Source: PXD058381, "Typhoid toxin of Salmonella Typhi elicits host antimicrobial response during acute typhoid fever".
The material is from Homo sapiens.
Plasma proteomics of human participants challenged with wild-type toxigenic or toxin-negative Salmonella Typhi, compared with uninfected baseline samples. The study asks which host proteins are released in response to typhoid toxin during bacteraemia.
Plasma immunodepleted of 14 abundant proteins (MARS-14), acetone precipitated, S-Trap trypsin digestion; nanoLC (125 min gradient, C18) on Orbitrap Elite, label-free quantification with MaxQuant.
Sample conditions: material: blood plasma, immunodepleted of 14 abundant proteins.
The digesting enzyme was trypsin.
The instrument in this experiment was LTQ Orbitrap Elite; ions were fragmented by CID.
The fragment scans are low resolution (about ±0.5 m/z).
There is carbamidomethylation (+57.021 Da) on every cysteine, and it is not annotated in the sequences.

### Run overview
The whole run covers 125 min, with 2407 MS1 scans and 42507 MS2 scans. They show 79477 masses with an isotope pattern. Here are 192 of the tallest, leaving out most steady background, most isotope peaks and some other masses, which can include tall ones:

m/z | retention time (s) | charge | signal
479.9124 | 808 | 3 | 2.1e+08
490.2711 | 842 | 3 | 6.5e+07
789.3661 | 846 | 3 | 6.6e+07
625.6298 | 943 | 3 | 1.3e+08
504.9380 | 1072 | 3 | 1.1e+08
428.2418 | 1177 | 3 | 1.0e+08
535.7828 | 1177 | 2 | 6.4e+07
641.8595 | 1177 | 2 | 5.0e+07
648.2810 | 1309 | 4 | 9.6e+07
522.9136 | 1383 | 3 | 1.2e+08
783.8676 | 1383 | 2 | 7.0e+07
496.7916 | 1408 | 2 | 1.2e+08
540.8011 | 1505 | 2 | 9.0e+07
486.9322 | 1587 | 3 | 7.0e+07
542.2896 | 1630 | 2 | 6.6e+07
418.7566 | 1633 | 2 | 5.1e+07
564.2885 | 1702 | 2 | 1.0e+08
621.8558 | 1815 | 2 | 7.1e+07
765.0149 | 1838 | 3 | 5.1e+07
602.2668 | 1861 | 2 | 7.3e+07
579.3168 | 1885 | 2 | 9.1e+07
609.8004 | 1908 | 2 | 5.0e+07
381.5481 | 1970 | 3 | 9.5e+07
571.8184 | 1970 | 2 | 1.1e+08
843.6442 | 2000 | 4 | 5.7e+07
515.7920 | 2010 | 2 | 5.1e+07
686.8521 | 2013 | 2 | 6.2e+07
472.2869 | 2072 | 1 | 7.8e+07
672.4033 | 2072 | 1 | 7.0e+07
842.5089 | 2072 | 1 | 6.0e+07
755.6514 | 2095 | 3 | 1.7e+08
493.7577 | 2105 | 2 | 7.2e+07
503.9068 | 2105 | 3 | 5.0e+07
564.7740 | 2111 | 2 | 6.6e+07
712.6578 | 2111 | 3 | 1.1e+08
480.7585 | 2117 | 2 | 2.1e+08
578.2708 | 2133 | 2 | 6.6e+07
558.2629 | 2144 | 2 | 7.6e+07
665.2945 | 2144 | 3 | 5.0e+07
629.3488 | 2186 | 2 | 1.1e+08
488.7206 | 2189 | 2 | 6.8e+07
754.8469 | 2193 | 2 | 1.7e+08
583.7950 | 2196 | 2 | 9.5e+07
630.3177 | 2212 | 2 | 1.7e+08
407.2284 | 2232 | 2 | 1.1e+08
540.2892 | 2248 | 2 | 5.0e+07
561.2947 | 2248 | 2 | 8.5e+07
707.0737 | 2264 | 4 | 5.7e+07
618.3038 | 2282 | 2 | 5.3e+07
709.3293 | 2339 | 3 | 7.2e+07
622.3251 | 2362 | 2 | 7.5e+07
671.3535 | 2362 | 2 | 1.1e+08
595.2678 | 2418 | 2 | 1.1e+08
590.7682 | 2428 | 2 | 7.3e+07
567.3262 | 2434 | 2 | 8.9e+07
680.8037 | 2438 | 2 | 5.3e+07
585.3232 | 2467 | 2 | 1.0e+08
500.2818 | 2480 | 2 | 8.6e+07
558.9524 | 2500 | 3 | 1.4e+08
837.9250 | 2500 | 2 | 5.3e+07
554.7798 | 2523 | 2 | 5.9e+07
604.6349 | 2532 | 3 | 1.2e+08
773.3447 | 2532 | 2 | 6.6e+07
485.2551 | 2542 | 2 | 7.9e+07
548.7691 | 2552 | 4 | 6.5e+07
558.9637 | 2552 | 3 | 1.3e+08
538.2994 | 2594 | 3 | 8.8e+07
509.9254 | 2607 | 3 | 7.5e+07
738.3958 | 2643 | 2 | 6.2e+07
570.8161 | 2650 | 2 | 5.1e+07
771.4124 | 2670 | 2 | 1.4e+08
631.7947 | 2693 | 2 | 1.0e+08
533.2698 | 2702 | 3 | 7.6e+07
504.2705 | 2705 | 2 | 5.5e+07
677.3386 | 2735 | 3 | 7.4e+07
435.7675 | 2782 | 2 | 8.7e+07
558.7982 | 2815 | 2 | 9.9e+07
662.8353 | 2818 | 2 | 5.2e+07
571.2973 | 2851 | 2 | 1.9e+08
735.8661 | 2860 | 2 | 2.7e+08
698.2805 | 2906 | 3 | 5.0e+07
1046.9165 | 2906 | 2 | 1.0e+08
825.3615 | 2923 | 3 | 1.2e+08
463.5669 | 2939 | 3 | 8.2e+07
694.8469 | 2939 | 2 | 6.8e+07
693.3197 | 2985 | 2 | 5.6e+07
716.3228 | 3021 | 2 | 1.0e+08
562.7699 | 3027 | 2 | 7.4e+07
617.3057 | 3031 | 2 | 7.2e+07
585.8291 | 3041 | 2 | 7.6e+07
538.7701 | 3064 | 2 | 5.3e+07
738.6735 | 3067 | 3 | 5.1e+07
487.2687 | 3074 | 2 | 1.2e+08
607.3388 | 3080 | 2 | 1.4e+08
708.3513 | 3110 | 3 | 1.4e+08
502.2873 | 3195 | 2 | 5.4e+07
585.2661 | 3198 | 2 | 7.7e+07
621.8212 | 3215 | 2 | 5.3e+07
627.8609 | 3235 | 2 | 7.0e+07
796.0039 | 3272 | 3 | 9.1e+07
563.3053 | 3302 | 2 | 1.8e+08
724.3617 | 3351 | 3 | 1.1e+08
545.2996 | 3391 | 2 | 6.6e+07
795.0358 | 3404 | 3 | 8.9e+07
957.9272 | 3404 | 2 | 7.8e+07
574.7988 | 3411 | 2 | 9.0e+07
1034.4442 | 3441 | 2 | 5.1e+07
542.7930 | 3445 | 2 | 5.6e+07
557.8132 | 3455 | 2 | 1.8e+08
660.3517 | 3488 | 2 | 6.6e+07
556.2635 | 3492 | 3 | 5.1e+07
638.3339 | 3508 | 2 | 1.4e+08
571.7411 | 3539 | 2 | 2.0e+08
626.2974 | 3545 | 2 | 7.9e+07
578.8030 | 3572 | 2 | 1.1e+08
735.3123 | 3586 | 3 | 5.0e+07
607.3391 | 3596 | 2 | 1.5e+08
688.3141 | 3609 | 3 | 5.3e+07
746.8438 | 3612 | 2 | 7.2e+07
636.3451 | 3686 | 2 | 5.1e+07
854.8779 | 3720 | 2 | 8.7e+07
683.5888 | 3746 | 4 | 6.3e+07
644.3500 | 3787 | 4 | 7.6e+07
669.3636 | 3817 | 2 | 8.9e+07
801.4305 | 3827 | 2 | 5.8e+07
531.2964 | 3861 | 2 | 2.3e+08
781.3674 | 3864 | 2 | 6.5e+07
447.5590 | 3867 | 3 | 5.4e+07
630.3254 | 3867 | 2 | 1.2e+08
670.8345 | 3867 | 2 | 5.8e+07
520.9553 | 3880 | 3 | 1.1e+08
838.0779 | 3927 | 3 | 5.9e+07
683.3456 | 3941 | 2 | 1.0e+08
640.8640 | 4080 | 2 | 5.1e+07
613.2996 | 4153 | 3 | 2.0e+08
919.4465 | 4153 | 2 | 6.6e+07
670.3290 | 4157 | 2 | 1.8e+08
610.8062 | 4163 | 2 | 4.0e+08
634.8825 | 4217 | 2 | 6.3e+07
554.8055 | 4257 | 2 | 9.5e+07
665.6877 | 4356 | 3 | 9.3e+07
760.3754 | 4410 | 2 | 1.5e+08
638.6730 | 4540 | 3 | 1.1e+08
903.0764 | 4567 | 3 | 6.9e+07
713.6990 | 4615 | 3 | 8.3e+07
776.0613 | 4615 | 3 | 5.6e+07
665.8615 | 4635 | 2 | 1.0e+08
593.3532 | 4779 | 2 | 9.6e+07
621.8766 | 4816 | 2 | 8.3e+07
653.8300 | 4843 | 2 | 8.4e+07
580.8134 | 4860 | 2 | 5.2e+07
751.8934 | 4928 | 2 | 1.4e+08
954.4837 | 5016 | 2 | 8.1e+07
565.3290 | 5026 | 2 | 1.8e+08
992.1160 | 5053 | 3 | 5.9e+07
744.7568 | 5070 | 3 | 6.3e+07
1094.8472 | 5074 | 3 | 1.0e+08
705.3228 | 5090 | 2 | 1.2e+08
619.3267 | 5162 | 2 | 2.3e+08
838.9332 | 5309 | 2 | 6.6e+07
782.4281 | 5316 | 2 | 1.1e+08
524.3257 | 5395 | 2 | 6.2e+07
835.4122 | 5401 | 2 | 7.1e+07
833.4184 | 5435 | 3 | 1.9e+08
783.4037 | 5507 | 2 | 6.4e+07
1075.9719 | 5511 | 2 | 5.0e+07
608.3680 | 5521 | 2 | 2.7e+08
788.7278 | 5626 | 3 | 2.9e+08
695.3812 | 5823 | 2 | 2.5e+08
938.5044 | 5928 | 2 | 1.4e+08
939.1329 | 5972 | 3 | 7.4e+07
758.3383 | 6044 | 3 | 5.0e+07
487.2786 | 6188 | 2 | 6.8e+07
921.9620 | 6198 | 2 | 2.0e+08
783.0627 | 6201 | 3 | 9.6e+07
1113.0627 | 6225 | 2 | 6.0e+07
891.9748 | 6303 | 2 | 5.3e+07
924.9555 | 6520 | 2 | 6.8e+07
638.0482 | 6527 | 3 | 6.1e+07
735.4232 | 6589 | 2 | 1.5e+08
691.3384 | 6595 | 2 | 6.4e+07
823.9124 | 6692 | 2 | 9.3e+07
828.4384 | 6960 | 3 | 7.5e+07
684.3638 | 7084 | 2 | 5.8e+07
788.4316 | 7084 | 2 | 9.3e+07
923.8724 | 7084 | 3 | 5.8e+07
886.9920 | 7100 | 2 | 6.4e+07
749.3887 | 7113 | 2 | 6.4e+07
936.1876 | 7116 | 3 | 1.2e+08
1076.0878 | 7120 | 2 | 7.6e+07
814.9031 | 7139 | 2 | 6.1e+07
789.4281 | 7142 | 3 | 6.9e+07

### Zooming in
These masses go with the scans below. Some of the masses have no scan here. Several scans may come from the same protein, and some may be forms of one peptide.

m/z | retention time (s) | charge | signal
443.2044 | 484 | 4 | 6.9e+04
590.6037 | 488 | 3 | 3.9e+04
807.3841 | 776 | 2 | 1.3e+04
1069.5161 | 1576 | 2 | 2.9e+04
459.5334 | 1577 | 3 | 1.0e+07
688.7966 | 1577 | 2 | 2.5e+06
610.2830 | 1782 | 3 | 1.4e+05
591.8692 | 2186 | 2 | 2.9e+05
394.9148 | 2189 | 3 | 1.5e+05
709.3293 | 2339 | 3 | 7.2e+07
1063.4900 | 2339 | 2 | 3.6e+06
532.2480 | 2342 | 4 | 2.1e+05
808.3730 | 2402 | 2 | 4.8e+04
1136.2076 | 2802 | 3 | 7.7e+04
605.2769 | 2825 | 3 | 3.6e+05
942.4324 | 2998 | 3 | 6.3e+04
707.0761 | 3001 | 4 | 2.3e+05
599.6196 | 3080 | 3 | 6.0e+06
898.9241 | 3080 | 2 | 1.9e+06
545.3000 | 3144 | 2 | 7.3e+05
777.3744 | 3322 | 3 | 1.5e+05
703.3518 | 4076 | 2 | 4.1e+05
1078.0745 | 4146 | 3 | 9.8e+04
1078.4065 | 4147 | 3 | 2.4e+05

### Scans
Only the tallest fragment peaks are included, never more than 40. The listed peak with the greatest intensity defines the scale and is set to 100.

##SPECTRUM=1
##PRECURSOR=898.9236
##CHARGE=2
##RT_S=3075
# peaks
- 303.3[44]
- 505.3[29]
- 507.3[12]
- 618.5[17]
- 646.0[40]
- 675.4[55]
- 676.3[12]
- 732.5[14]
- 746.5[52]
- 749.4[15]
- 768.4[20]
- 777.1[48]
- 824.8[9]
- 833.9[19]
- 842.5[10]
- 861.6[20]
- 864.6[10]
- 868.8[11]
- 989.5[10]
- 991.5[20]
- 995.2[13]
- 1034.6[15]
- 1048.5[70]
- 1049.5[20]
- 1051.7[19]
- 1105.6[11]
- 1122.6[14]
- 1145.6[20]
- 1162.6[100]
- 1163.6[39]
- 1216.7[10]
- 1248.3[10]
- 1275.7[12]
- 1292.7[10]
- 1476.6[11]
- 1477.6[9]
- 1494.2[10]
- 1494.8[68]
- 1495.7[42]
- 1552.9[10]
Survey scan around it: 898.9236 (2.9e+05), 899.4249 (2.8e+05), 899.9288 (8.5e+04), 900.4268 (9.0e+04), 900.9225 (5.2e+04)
Peak assignments: y2 at 303.3 | y4 at 505.3 | y5 at 618.5 | y6 at 675.4 | y7 at 746.5 | y9 at 991.5 | y10 at 1048.5 | y11 at 1162.6 | y12++ at 646.0 | y14 at 1552.9 | y14++ at 777.1 | b4 at 507.3 | b6 at 749.4 | b10 at 1122.6 | b12 at 1292.7 | b14 at 1494.8 | y11-NH3 at 1145.6 | b6-NH3 at 732.5 | b9-NH3 at 1034.6 | b10-NH3 at 1105.6 | b12-NH3 at 1275.7 | y6 isotope at 676.3 | y10 isotope at 1049.5 | y11 isotope at 1163.6 | b14 isotope at 1495.7
Proposed peptide: MLFDKNGNMAGISDQR - 99%
From: Heparin cofactor 2 (SERPIND1, P05546)

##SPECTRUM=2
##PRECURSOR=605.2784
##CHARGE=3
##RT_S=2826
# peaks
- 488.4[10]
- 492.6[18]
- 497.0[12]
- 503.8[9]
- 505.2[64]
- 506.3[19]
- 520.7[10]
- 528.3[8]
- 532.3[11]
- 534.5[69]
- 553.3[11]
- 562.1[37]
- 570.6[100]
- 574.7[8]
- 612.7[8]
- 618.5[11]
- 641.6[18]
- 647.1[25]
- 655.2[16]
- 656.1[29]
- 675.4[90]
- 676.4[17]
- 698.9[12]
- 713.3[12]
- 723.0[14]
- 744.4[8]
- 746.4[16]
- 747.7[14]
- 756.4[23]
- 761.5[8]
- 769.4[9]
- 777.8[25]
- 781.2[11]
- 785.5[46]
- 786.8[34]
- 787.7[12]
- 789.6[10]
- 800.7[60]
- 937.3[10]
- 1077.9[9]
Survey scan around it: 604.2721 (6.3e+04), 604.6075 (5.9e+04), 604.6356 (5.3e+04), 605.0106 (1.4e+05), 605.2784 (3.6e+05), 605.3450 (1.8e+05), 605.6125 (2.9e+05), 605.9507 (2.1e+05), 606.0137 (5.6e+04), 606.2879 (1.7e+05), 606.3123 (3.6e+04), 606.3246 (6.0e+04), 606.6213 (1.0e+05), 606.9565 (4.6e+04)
Against scan 1, the neutral mass is about 16.98 Da heavier. The peaks in common include scan 1's y4, y5, y6 and y7.
Peak assignments: y4 at 505.2 | y5 at 618.5 | y6 at 675.4 | y7 at 746.4 | y14++ at 777.8 | b8 at 937.3 | b9++ at 534.5 | b10++ at 570.6 | b12++ at 655.2 | b13++ at 698.9 | b14++ at 756.4 | y4 isotope at 506.3 | y6 isotope at 676.4
Proposed peptide: M(+15.99)LFDKN(+0.98)GNMAGISDQR - 60%; else MLFDKNGN(+0.98)M(+15.99)AGISDQR - 20%; else M(+15.99)LFDKNGN(+0.98)MAGISDQR - 15%
Localization is not certain.
From: Heparin cofactor 2 (SERPIND1, P05546)

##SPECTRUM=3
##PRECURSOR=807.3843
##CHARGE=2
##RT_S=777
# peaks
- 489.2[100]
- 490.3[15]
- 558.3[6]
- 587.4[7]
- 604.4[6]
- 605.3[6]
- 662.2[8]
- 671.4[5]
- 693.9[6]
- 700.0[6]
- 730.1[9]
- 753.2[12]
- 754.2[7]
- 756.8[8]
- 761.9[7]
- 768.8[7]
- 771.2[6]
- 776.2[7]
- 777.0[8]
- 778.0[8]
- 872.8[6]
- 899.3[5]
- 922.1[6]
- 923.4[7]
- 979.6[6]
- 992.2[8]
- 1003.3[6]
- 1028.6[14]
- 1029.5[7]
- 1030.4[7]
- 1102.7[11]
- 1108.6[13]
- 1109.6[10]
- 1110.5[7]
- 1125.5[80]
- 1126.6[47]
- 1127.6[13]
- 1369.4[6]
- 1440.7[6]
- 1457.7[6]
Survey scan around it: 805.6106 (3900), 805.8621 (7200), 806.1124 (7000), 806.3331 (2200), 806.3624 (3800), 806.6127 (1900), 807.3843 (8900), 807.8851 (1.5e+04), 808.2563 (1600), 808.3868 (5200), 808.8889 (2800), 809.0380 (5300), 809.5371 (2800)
Peak assignments: y4 at 489.2 | y5 at 604.4 | y11++ at 693.9 | y12 at 1457.7 | b5 at 671.4 | b9 at 1125.5 | y5-NH3 at 587.4 | y12-NH3 at 1440.7 | b9-NH3 at 1108.6 | y4 isotope at 490.3 | b9-NH3 isotope at 1109.6 | b9 isotope at 1126.6
Proposed peptide: RAPWCHTTN(+0.98)SQVR - 75%; else anything else - 25%
From: Plasminogen (PLG, P00747), if the peptide is right

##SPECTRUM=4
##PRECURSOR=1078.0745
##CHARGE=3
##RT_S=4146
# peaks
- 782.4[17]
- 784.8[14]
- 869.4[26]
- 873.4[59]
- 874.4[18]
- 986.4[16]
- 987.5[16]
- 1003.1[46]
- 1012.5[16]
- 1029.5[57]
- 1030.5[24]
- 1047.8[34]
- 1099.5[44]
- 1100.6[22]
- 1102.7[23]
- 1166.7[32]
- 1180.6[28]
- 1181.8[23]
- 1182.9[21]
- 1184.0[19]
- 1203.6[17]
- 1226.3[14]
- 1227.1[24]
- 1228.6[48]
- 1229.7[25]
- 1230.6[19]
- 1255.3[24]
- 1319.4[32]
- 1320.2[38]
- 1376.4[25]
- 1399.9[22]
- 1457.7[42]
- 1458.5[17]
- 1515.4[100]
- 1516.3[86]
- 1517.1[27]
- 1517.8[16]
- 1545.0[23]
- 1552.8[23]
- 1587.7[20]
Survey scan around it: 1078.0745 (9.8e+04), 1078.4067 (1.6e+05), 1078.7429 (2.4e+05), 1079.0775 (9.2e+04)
Peak assignments: y7 at 782.4 | y8 at 869.4 | y9 at 1029.5 | y16++ at 1003.1 | y19++ at 1180.6 | y22++ at 1399.9 | b6 at 873.4 | b7 at 986.4 | b8 at 1099.5 | b9 at 1228.6 | b11 at 1517.8 | b16++ at 1102.7 | b18++ at 1226.3 | b20++ at 1319.4 | b21++ at 1376.4 | b23++ at 1515.4 | y9-NH3 at 1012.5 | y13-H2O++ at 784.8 | y12 or b22++ at 1457.7 | b6 isotope at 874.4 | y9 isotope at 1030.5 | b8 isotope at 1100.6 | b9 isotope at 1229.7
Proposed peptide: RYDYCDILECEEECMHCSGENYDGK - 99%
From: Plasminogen (PLG, P00747)

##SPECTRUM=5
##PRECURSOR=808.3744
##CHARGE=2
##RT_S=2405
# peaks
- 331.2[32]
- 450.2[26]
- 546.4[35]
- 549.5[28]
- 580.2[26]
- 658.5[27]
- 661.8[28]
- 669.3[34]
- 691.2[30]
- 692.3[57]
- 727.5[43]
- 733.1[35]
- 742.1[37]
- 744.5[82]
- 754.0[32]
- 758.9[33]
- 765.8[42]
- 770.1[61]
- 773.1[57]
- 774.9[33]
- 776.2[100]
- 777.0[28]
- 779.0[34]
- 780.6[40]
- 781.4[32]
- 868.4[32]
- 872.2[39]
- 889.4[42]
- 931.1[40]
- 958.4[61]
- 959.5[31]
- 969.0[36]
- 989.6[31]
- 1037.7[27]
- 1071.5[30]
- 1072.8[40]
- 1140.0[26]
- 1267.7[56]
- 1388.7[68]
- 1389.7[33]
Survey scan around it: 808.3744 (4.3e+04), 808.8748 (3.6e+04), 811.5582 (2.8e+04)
Peak assignments: y8 at 727.5 | y10 at 958.4 | y11 at 1071.5 | y14 at 1388.7 | y15++ at 758.9 | b6 at 658.5 | b8 at 889.4 | b12 at 1267.7 | b15++ at 742.1 | y10 isotope at 959.5 | y14 isotope at 1389.7
Proposed peptide: VQSTELCAGHLAGGTD - 99%
From: Plasminogen (PLG, P00747)

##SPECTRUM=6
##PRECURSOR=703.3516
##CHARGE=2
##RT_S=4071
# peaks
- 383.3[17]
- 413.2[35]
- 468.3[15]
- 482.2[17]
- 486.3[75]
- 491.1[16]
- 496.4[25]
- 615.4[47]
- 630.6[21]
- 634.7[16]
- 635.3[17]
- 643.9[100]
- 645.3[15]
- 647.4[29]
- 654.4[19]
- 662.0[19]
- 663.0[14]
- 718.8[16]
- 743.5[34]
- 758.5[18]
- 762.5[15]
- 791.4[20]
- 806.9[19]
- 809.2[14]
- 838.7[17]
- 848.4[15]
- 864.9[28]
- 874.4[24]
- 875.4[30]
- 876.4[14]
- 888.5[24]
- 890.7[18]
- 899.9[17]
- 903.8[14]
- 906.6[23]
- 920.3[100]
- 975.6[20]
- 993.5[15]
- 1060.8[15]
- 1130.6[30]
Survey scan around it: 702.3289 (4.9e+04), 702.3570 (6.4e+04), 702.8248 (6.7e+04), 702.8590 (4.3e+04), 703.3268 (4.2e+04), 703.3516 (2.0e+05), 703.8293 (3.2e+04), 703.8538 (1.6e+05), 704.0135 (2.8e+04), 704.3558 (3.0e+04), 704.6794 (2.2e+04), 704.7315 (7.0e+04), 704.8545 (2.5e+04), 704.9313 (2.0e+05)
Peak assignments: y4 at 486.3 | y5 at 615.4 | y6 at 743.5 | y7 at 906.6 | y8 at 993.5 | b4 at 413.2 | b7 at 791.4 | b8 at 920.3 | b10 at 1130.6 | b11++ at 643.9 | y4-H2O at 468.3 | y7-H2O at 888.5 | y8-H2O at 975.6 | b5-H2O at 482.2 | b6-H2O at 645.3
Proposed peptide: (-17.03)-QSTLSYQEPLRT - 99%
From: Coagulation factor XIII B chain (F13B, P05160)

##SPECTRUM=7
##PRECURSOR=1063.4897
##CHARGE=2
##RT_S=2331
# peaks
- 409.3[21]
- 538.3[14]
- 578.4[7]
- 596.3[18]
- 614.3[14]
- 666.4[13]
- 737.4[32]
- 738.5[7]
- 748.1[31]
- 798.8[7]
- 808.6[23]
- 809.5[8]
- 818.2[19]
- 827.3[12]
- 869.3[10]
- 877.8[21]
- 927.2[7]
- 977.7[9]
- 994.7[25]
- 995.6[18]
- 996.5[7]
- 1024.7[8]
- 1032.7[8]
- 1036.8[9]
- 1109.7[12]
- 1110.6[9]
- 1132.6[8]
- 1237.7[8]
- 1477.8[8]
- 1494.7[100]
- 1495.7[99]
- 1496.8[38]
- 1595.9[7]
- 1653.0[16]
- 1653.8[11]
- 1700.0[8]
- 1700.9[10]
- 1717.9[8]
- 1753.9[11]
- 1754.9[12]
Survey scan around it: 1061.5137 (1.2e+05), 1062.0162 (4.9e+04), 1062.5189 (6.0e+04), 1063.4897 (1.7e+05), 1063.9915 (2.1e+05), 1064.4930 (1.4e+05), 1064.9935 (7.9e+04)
Peak assignments: y3 at 409.3 | y4 at 538.3 | y5 at 666.4 | y6 at 737.4 | y7 at 808.6 | y8 at 994.7 | y9 at 1109.7 | y10 at 1237.7 | y12 at 1494.7 | y12++ at 748.1 | y13 at 1595.9 | y13++ at 798.8 | y14 at 1653.0 | y14++ at 827.3 | y15 at 1753.9 | y15++ at 877.8 | y16++ at 927.2 | y17++ at 977.7 | b11 at 1132.6 | b16 at 1717.9 | y12-NH3 at 1477.8 | y14-H2O++ at 818.2 | b7-H2O at 614.3 | b16-H2O at 1700.0 | b16-NH3 at 1700.9 | y6 isotope at 738.5 | y7 isotope at 809.5 | y8 isotope at 995.6 | y9 isotope at 1110.6 | y12 isotope at 1495.7 | y14 isotope at 1653.8 | y15 isotope at 1754.9
Proposed peptide: ATTVTGTPCQDWAAQEPHR - 99%
From: Plasminogen (PLG, P00747)

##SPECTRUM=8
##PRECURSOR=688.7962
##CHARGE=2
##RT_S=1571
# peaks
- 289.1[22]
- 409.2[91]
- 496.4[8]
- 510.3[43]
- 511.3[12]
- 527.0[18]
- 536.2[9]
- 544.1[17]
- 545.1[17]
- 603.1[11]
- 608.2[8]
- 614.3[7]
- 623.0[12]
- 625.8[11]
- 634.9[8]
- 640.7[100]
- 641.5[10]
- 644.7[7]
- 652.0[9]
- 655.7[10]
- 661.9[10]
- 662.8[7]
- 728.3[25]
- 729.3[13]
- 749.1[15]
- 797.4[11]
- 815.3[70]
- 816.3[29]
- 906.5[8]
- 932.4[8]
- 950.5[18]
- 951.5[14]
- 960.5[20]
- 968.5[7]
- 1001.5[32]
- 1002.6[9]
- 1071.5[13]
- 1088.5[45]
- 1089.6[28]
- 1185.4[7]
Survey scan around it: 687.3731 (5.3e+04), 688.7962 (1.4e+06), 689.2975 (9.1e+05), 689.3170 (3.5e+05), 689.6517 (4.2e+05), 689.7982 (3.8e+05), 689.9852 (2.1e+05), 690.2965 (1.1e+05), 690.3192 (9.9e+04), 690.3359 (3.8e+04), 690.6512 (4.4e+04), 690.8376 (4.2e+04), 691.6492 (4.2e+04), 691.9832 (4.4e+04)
Peak assignments: y3 at 409.2 | y4 at 510.3 | y6 at 728.3 | y7 at 815.3 | y8 at 1001.5 | y9 at 1088.5 | b2 at 289.1 | b8 at 968.5 | y7-H2O at 797.4 | y9-NH3 at 1071.5 | b4-H2O at 544.1 | b10-NH3 at 1185.4 | y4 isotope at 511.3 | y6 isotope at 729.3 | y7 isotope at 816.3 | y8 isotope at 1002.6 | y9 isotope at 1089.6
Proposed peptide: CQSWSSMTPHR - 99%
From: Plasminogen (PLG, P00747) (or a close relative)

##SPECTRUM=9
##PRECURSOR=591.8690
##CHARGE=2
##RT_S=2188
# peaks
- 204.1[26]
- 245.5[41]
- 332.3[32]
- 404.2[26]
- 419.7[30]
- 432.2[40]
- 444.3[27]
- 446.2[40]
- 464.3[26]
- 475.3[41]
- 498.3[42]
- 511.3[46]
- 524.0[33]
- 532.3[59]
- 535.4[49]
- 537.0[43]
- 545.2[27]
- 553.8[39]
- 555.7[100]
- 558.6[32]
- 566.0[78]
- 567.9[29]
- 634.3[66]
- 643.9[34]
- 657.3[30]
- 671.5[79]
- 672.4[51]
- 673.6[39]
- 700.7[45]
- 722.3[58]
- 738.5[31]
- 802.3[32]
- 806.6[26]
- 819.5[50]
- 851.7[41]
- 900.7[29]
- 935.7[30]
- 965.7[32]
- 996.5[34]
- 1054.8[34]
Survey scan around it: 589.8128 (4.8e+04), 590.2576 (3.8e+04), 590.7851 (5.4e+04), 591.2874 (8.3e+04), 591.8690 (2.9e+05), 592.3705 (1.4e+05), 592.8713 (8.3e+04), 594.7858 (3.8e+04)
Peak assignments: y3 at 332.3 | y5 at 558.6 | y9++ at 535.4 | b4 at 511.3 | b6 at 738.5 | b7 at 851.7 | b8 at 965.7
Proposed peptide: IQRLNILNAK - 99%
From: Heparin cofactor 2 (SERPIND1, P05546)

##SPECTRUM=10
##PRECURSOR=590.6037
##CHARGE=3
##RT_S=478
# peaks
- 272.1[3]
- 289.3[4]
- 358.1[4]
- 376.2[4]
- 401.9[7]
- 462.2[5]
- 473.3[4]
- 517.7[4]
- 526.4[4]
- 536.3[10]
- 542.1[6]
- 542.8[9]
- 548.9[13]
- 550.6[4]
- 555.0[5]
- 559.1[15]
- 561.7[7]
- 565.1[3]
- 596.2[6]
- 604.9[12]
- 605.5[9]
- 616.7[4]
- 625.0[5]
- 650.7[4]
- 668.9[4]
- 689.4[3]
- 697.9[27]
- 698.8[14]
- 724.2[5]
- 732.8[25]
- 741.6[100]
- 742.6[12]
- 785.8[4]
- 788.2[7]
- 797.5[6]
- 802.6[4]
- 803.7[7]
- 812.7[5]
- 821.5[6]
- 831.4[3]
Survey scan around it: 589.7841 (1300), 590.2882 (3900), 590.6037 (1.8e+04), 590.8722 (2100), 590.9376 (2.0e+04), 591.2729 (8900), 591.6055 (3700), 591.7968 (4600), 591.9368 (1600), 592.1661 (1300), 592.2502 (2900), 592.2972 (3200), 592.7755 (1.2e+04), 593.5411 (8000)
Peak assignments: y6 at 802.6 | y8++ at 517.7 | y10++ at 604.9 | y11++ at 697.9 | y12++ at 741.6 | b2 at 289.3 | b3 at 376.2 | b3-H2O at 358.1 | y12-NH3++ or y12-H2O++ at 732.8
Proposed peptide: CQSWSSMTPHRHQK - 99%
From: Plasminogen (PLG, P00747)

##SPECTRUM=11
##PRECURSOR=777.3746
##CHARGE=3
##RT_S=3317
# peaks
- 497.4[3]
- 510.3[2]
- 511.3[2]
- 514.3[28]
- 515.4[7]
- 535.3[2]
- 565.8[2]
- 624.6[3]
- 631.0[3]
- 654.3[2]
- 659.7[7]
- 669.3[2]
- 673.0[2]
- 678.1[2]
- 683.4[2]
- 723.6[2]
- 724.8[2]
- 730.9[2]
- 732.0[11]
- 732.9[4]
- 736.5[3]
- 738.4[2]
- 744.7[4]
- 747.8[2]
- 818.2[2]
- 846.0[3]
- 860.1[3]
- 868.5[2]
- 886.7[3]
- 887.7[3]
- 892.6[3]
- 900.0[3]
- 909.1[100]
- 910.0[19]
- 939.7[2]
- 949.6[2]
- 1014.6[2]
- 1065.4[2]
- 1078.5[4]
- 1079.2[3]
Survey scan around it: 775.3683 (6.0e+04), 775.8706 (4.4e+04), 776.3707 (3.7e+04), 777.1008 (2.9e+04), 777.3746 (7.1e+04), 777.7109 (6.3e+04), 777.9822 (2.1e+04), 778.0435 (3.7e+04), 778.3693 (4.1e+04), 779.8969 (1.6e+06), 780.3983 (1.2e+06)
Peak assignments: y4 at 514.3 | y13++ at 846.0 | b14++ at 909.1 | b17++ at 1078.5 | y4 isotope at 515.4
Proposed peptide: (+27.99)-NPDRELRPWCFTTDPNKR - 30%; else anything else - 70%
From: Plasminogen (PLG, P00747), if the peptide is right

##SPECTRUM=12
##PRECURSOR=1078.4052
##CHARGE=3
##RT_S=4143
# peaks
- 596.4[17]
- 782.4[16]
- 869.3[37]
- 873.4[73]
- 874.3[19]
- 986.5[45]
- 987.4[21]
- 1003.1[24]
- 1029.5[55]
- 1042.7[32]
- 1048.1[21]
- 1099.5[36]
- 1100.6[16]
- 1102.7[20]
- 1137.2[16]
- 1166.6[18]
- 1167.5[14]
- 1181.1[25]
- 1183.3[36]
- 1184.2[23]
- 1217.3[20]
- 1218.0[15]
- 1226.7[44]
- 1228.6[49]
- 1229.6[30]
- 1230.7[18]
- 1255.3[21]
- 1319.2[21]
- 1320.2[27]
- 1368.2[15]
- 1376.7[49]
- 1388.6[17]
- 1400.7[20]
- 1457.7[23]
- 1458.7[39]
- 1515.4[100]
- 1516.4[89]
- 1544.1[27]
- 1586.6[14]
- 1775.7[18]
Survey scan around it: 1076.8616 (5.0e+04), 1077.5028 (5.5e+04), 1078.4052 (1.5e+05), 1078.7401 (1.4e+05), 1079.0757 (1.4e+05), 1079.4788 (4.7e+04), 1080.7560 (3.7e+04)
Peak assignments: y5 at 596.4 | y7 at 782.4 | y8 at 869.3 | y9 at 1029.5 | y10 at 1166.6 | y13 at 1586.6 | y16++ at 1003.1 | b6 at 873.4 | b7 at 986.5 | b8 at 1099.5 | b9 at 1228.6 | b10 at 1388.6 | b13 at 1775.7 | b16++ at 1102.7 | b20++ at 1319.2 | b23++ at 1515.4 | b18-H2O++ at 1217.3 | y12 or b22++ at 1457.7 | b6 isotope at 874.3 | b7 isotope at 987.4 | b8 isotope at 1100.6 | y10 isotope at 1167.5 | b9 isotope at 1229.6
Proposed peptide: RYDYCDILECEEECMHCSGENYDGK isolated at M+1 - 55%; else anything else - 45%
From: Plasminogen (PLG, P00747), if the peptide is right

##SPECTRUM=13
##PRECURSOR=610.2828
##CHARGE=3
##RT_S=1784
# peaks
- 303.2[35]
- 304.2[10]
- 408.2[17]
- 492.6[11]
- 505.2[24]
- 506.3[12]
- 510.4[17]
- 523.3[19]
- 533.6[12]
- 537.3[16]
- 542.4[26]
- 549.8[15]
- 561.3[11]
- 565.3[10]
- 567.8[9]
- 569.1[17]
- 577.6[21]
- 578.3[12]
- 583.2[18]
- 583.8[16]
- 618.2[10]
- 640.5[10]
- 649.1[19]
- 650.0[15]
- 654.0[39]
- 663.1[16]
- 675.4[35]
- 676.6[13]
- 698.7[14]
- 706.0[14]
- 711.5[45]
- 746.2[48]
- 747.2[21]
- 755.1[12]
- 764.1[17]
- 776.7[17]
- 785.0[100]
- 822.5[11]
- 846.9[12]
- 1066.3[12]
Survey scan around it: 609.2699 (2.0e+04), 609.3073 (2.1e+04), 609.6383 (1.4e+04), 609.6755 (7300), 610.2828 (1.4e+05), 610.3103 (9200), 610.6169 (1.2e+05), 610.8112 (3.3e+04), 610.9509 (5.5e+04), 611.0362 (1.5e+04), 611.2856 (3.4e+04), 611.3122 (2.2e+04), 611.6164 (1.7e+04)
Relative to scan 1, the neutral mass is about 31.99 Da heavier. Shared peaks include that scan's y2, y4, y5 and y6.
Peak assignments: y2 at 303.2 | y4 at 505.2 | y5 at 618.2 | y6 at 675.4 | y12++ at 654.0 | y13++ at 711.5 | y14++ at 785.0 | y15+++ at 561.3 | b3 at 408.2 | b4 at 523.3 | b7 at 822.5 | b9++ at 542.4 | b10++ at 577.6 | b12++ at 663.1 | b14++ at 764.1 | y6 isotope at 676.6
Proposed peptide: M(+15.99)LFDKNGNM(+15.99)AGISDQR - 99%
From: Heparin cofactor 2 (SERPIND1, P05546)

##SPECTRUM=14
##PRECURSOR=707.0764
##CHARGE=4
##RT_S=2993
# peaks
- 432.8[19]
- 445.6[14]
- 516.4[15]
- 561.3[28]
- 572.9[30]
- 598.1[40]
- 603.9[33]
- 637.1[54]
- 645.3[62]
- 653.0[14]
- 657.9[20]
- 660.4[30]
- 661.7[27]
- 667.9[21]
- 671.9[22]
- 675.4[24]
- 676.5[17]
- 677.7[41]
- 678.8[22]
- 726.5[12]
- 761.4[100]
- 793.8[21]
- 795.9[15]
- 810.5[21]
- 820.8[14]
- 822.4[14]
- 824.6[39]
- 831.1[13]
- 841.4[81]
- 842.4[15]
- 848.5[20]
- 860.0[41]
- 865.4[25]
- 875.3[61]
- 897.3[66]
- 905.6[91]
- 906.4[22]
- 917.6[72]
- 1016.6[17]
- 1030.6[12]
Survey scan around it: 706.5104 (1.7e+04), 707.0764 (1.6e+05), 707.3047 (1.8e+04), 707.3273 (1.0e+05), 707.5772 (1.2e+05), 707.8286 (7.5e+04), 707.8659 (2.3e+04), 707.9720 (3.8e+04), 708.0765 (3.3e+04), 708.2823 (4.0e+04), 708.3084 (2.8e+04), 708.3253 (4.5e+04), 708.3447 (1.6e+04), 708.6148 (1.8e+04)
Peak assignments: y13++ at 761.4 | y14++ at 841.4 | y15++ at 905.6 | y16+++ at 637.1 | y23+++ at 875.3 | b9 at 917.6 | b10 at 1016.6 | b11++ at 572.9 | b12++ at 653.0 | b15++ at 810.5 | y10++ or y15+++ at 603.9
Proposed peptide: TTGGKDEEVVQCLSDGWSSQPTCRK - 90%
From: Coagulation factor XIII B chain (F13B, P05160)

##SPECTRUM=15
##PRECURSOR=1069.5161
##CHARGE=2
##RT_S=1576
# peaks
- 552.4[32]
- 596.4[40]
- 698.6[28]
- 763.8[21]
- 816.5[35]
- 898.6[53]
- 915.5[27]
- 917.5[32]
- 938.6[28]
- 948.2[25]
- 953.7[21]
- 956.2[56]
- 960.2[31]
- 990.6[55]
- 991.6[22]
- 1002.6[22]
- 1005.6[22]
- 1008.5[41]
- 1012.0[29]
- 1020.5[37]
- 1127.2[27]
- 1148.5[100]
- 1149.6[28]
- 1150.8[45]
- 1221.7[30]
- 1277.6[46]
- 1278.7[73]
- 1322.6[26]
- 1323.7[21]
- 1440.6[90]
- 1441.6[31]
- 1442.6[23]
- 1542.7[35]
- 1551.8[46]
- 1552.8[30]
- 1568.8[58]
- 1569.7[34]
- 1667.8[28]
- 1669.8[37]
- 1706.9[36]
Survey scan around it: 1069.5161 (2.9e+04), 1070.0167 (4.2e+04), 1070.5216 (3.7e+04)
Peak assignments: y6 at 596.4 | y8 at 816.5 | y9 at 917.5 | y11 at 1148.5 | y12 at 1277.6 | y13 at 1440.6 | y14 at 1568.8 | y15 at 1667.8 | y16++ at 898.6 | y17++ at 956.2 | b6 at 698.6 | b8 at 990.6 | b9 at 1150.8 | b10 at 1221.7 | b11 at 1322.6 | b13 at 1542.7 | b5-H2O at 552.4 | b8 isotope at 991.6 | y11 isotope at 1149.6 | b11 isotope at 1323.7 | y13 isotope at 1441.6 | y14 isotope at 1569.7
Proposed peptide: VKDKVQYECATGYYTAGGK - 99%
From: Coagulation factor XIII B chain (F13B, P05160)

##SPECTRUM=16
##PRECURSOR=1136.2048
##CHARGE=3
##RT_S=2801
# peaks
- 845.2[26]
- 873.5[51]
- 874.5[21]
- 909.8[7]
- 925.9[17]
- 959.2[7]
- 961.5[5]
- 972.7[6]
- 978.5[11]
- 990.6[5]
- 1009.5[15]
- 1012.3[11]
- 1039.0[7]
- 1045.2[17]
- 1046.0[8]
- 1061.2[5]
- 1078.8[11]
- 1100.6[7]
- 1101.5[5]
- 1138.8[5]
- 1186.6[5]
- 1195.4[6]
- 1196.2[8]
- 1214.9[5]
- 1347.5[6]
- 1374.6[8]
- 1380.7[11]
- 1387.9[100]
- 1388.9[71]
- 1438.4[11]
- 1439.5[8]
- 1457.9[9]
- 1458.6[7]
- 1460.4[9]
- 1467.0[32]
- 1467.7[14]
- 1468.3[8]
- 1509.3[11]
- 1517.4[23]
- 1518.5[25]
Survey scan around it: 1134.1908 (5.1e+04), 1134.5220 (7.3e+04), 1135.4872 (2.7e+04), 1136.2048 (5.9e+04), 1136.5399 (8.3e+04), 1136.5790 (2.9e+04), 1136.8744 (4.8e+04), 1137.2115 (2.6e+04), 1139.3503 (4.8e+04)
Peak assignments: y8 at 961.5 | y14++ at 845.2 | y17++ at 1009.5 | y18++ at 1045.2 | y23+++ at 925.9 | y25++ at 1467.0 | y25+++ at 978.5 | y26+++ at 1012.3 | b24++ at 1347.5 | y20-H2O++ at 1186.6 | y23++ or b25-NH3++ at 1387.9 | b14 or b26++ at 1460.4
Proposed peptide: ATTVTGTPCQDWAAQ(+0.98)EPHRHSIFTPETNPR - 30%; else ATTVTGTPCQDWAAQEPHR(+0.98)HSIFTPETNPR - 20%; else ATTVTGTPCQDWAAQEPHRHSIFTPETNPR isolated at M+1 - 20%; else ATTVTGTPCQDWAAQEPHRHSIFTPETN(+0.98)PR - 5%; else anything else - 25%
From: Plasminogen (PLG, P00747), if the peptide is right

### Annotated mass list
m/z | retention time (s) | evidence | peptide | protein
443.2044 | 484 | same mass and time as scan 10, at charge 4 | CQSWSSMTPHRHQK | PLG
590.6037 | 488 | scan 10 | CQSWSSMTPHRHQK | PLG
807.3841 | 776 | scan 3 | RAPWCHTTN(+0.98)SQVR (uncertain) | PLG, if the peptide is right
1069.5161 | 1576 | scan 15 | VKDKVQYECATGYYTAGGK | F13B
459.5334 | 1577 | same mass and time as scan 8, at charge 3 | CQSWSSMTPHR | PLG (or a close relative)
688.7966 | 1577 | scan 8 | CQSWSSMTPHR | PLG (or a close relative)
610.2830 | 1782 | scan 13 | M(+15.99)LFDKNGNM(+15.99)AGISDQR | SERPIND1
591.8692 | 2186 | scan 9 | IQRLNILNAK | SERPIND1
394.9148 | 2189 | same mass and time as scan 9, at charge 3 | IQRLNILNAK | SERPIND1
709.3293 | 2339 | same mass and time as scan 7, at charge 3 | ATTVTGTPCQDWAAQEPHR | PLG
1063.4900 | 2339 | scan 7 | ATTVTGTPCQDWAAQEPHR | PLG
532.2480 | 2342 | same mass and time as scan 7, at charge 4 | ATTVTGTPCQDWAAQEPHR | PLG
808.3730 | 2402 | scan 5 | VQSTELCAGHLAGGTD | PLG
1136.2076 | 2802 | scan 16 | ATTVTGTPCQDWAAQ(+0.98)EPHRHSIFTPETNPR (only a guess) | PLG, if the peptide is right
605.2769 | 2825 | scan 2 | M(+15.99)LFDKN(+0.98)GNMAGISDQR (site uncertain) | SERPIND1
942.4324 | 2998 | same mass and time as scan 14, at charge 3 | TTGGKDEEVVQCLSDGWSSQPTCRK | F13B
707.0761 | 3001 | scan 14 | TTGGKDEEVVQCLSDGWSSQPTCRK | F13B
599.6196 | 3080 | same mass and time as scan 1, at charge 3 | MLFDKNGNMAGISDQR | SERPIND1
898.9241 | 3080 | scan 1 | MLFDKNGNMAGISDQR | SERPIND1
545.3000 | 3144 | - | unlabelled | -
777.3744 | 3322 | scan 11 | (+27.99)-NPDRELRPWCFTTDPNKR (only a guess) | PLG, if the peptide is right
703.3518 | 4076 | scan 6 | (-17.03)-QSTLSYQEPLRT | F13B
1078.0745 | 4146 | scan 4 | RYDYCDILECEEECMHCSGENYDGK | PLG
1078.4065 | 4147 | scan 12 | RYDYCDILECEEECMHCSGENYDGK isolated at M+1 (uncertain) | PLG, if the peptide is right

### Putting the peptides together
- Scans 1, 2, 9 and 13: 2 peptides of Heparin cofactor 2 (SERPIND1, P05546). These scans cover residues 123-132 and 416-431 of its 499 residues.
- Scans 4, 5, 7, 8 and 10: 5 peptides of Plasminogen (PLG, P00747). These scans cover residues 172-196, 398-411, 494-512 and 739-754 of its 810 residues. 1 of the peptides could also come from a close relative. Scans 3, 11, 12 and 16 may belong here too.
- Scans 6, 14 and 15: 3 peptides of Coagulation factor XIII B chain (F13B, P05160). These scans cover residues 124-148, 172-190 and 650-661 of its 661 residues.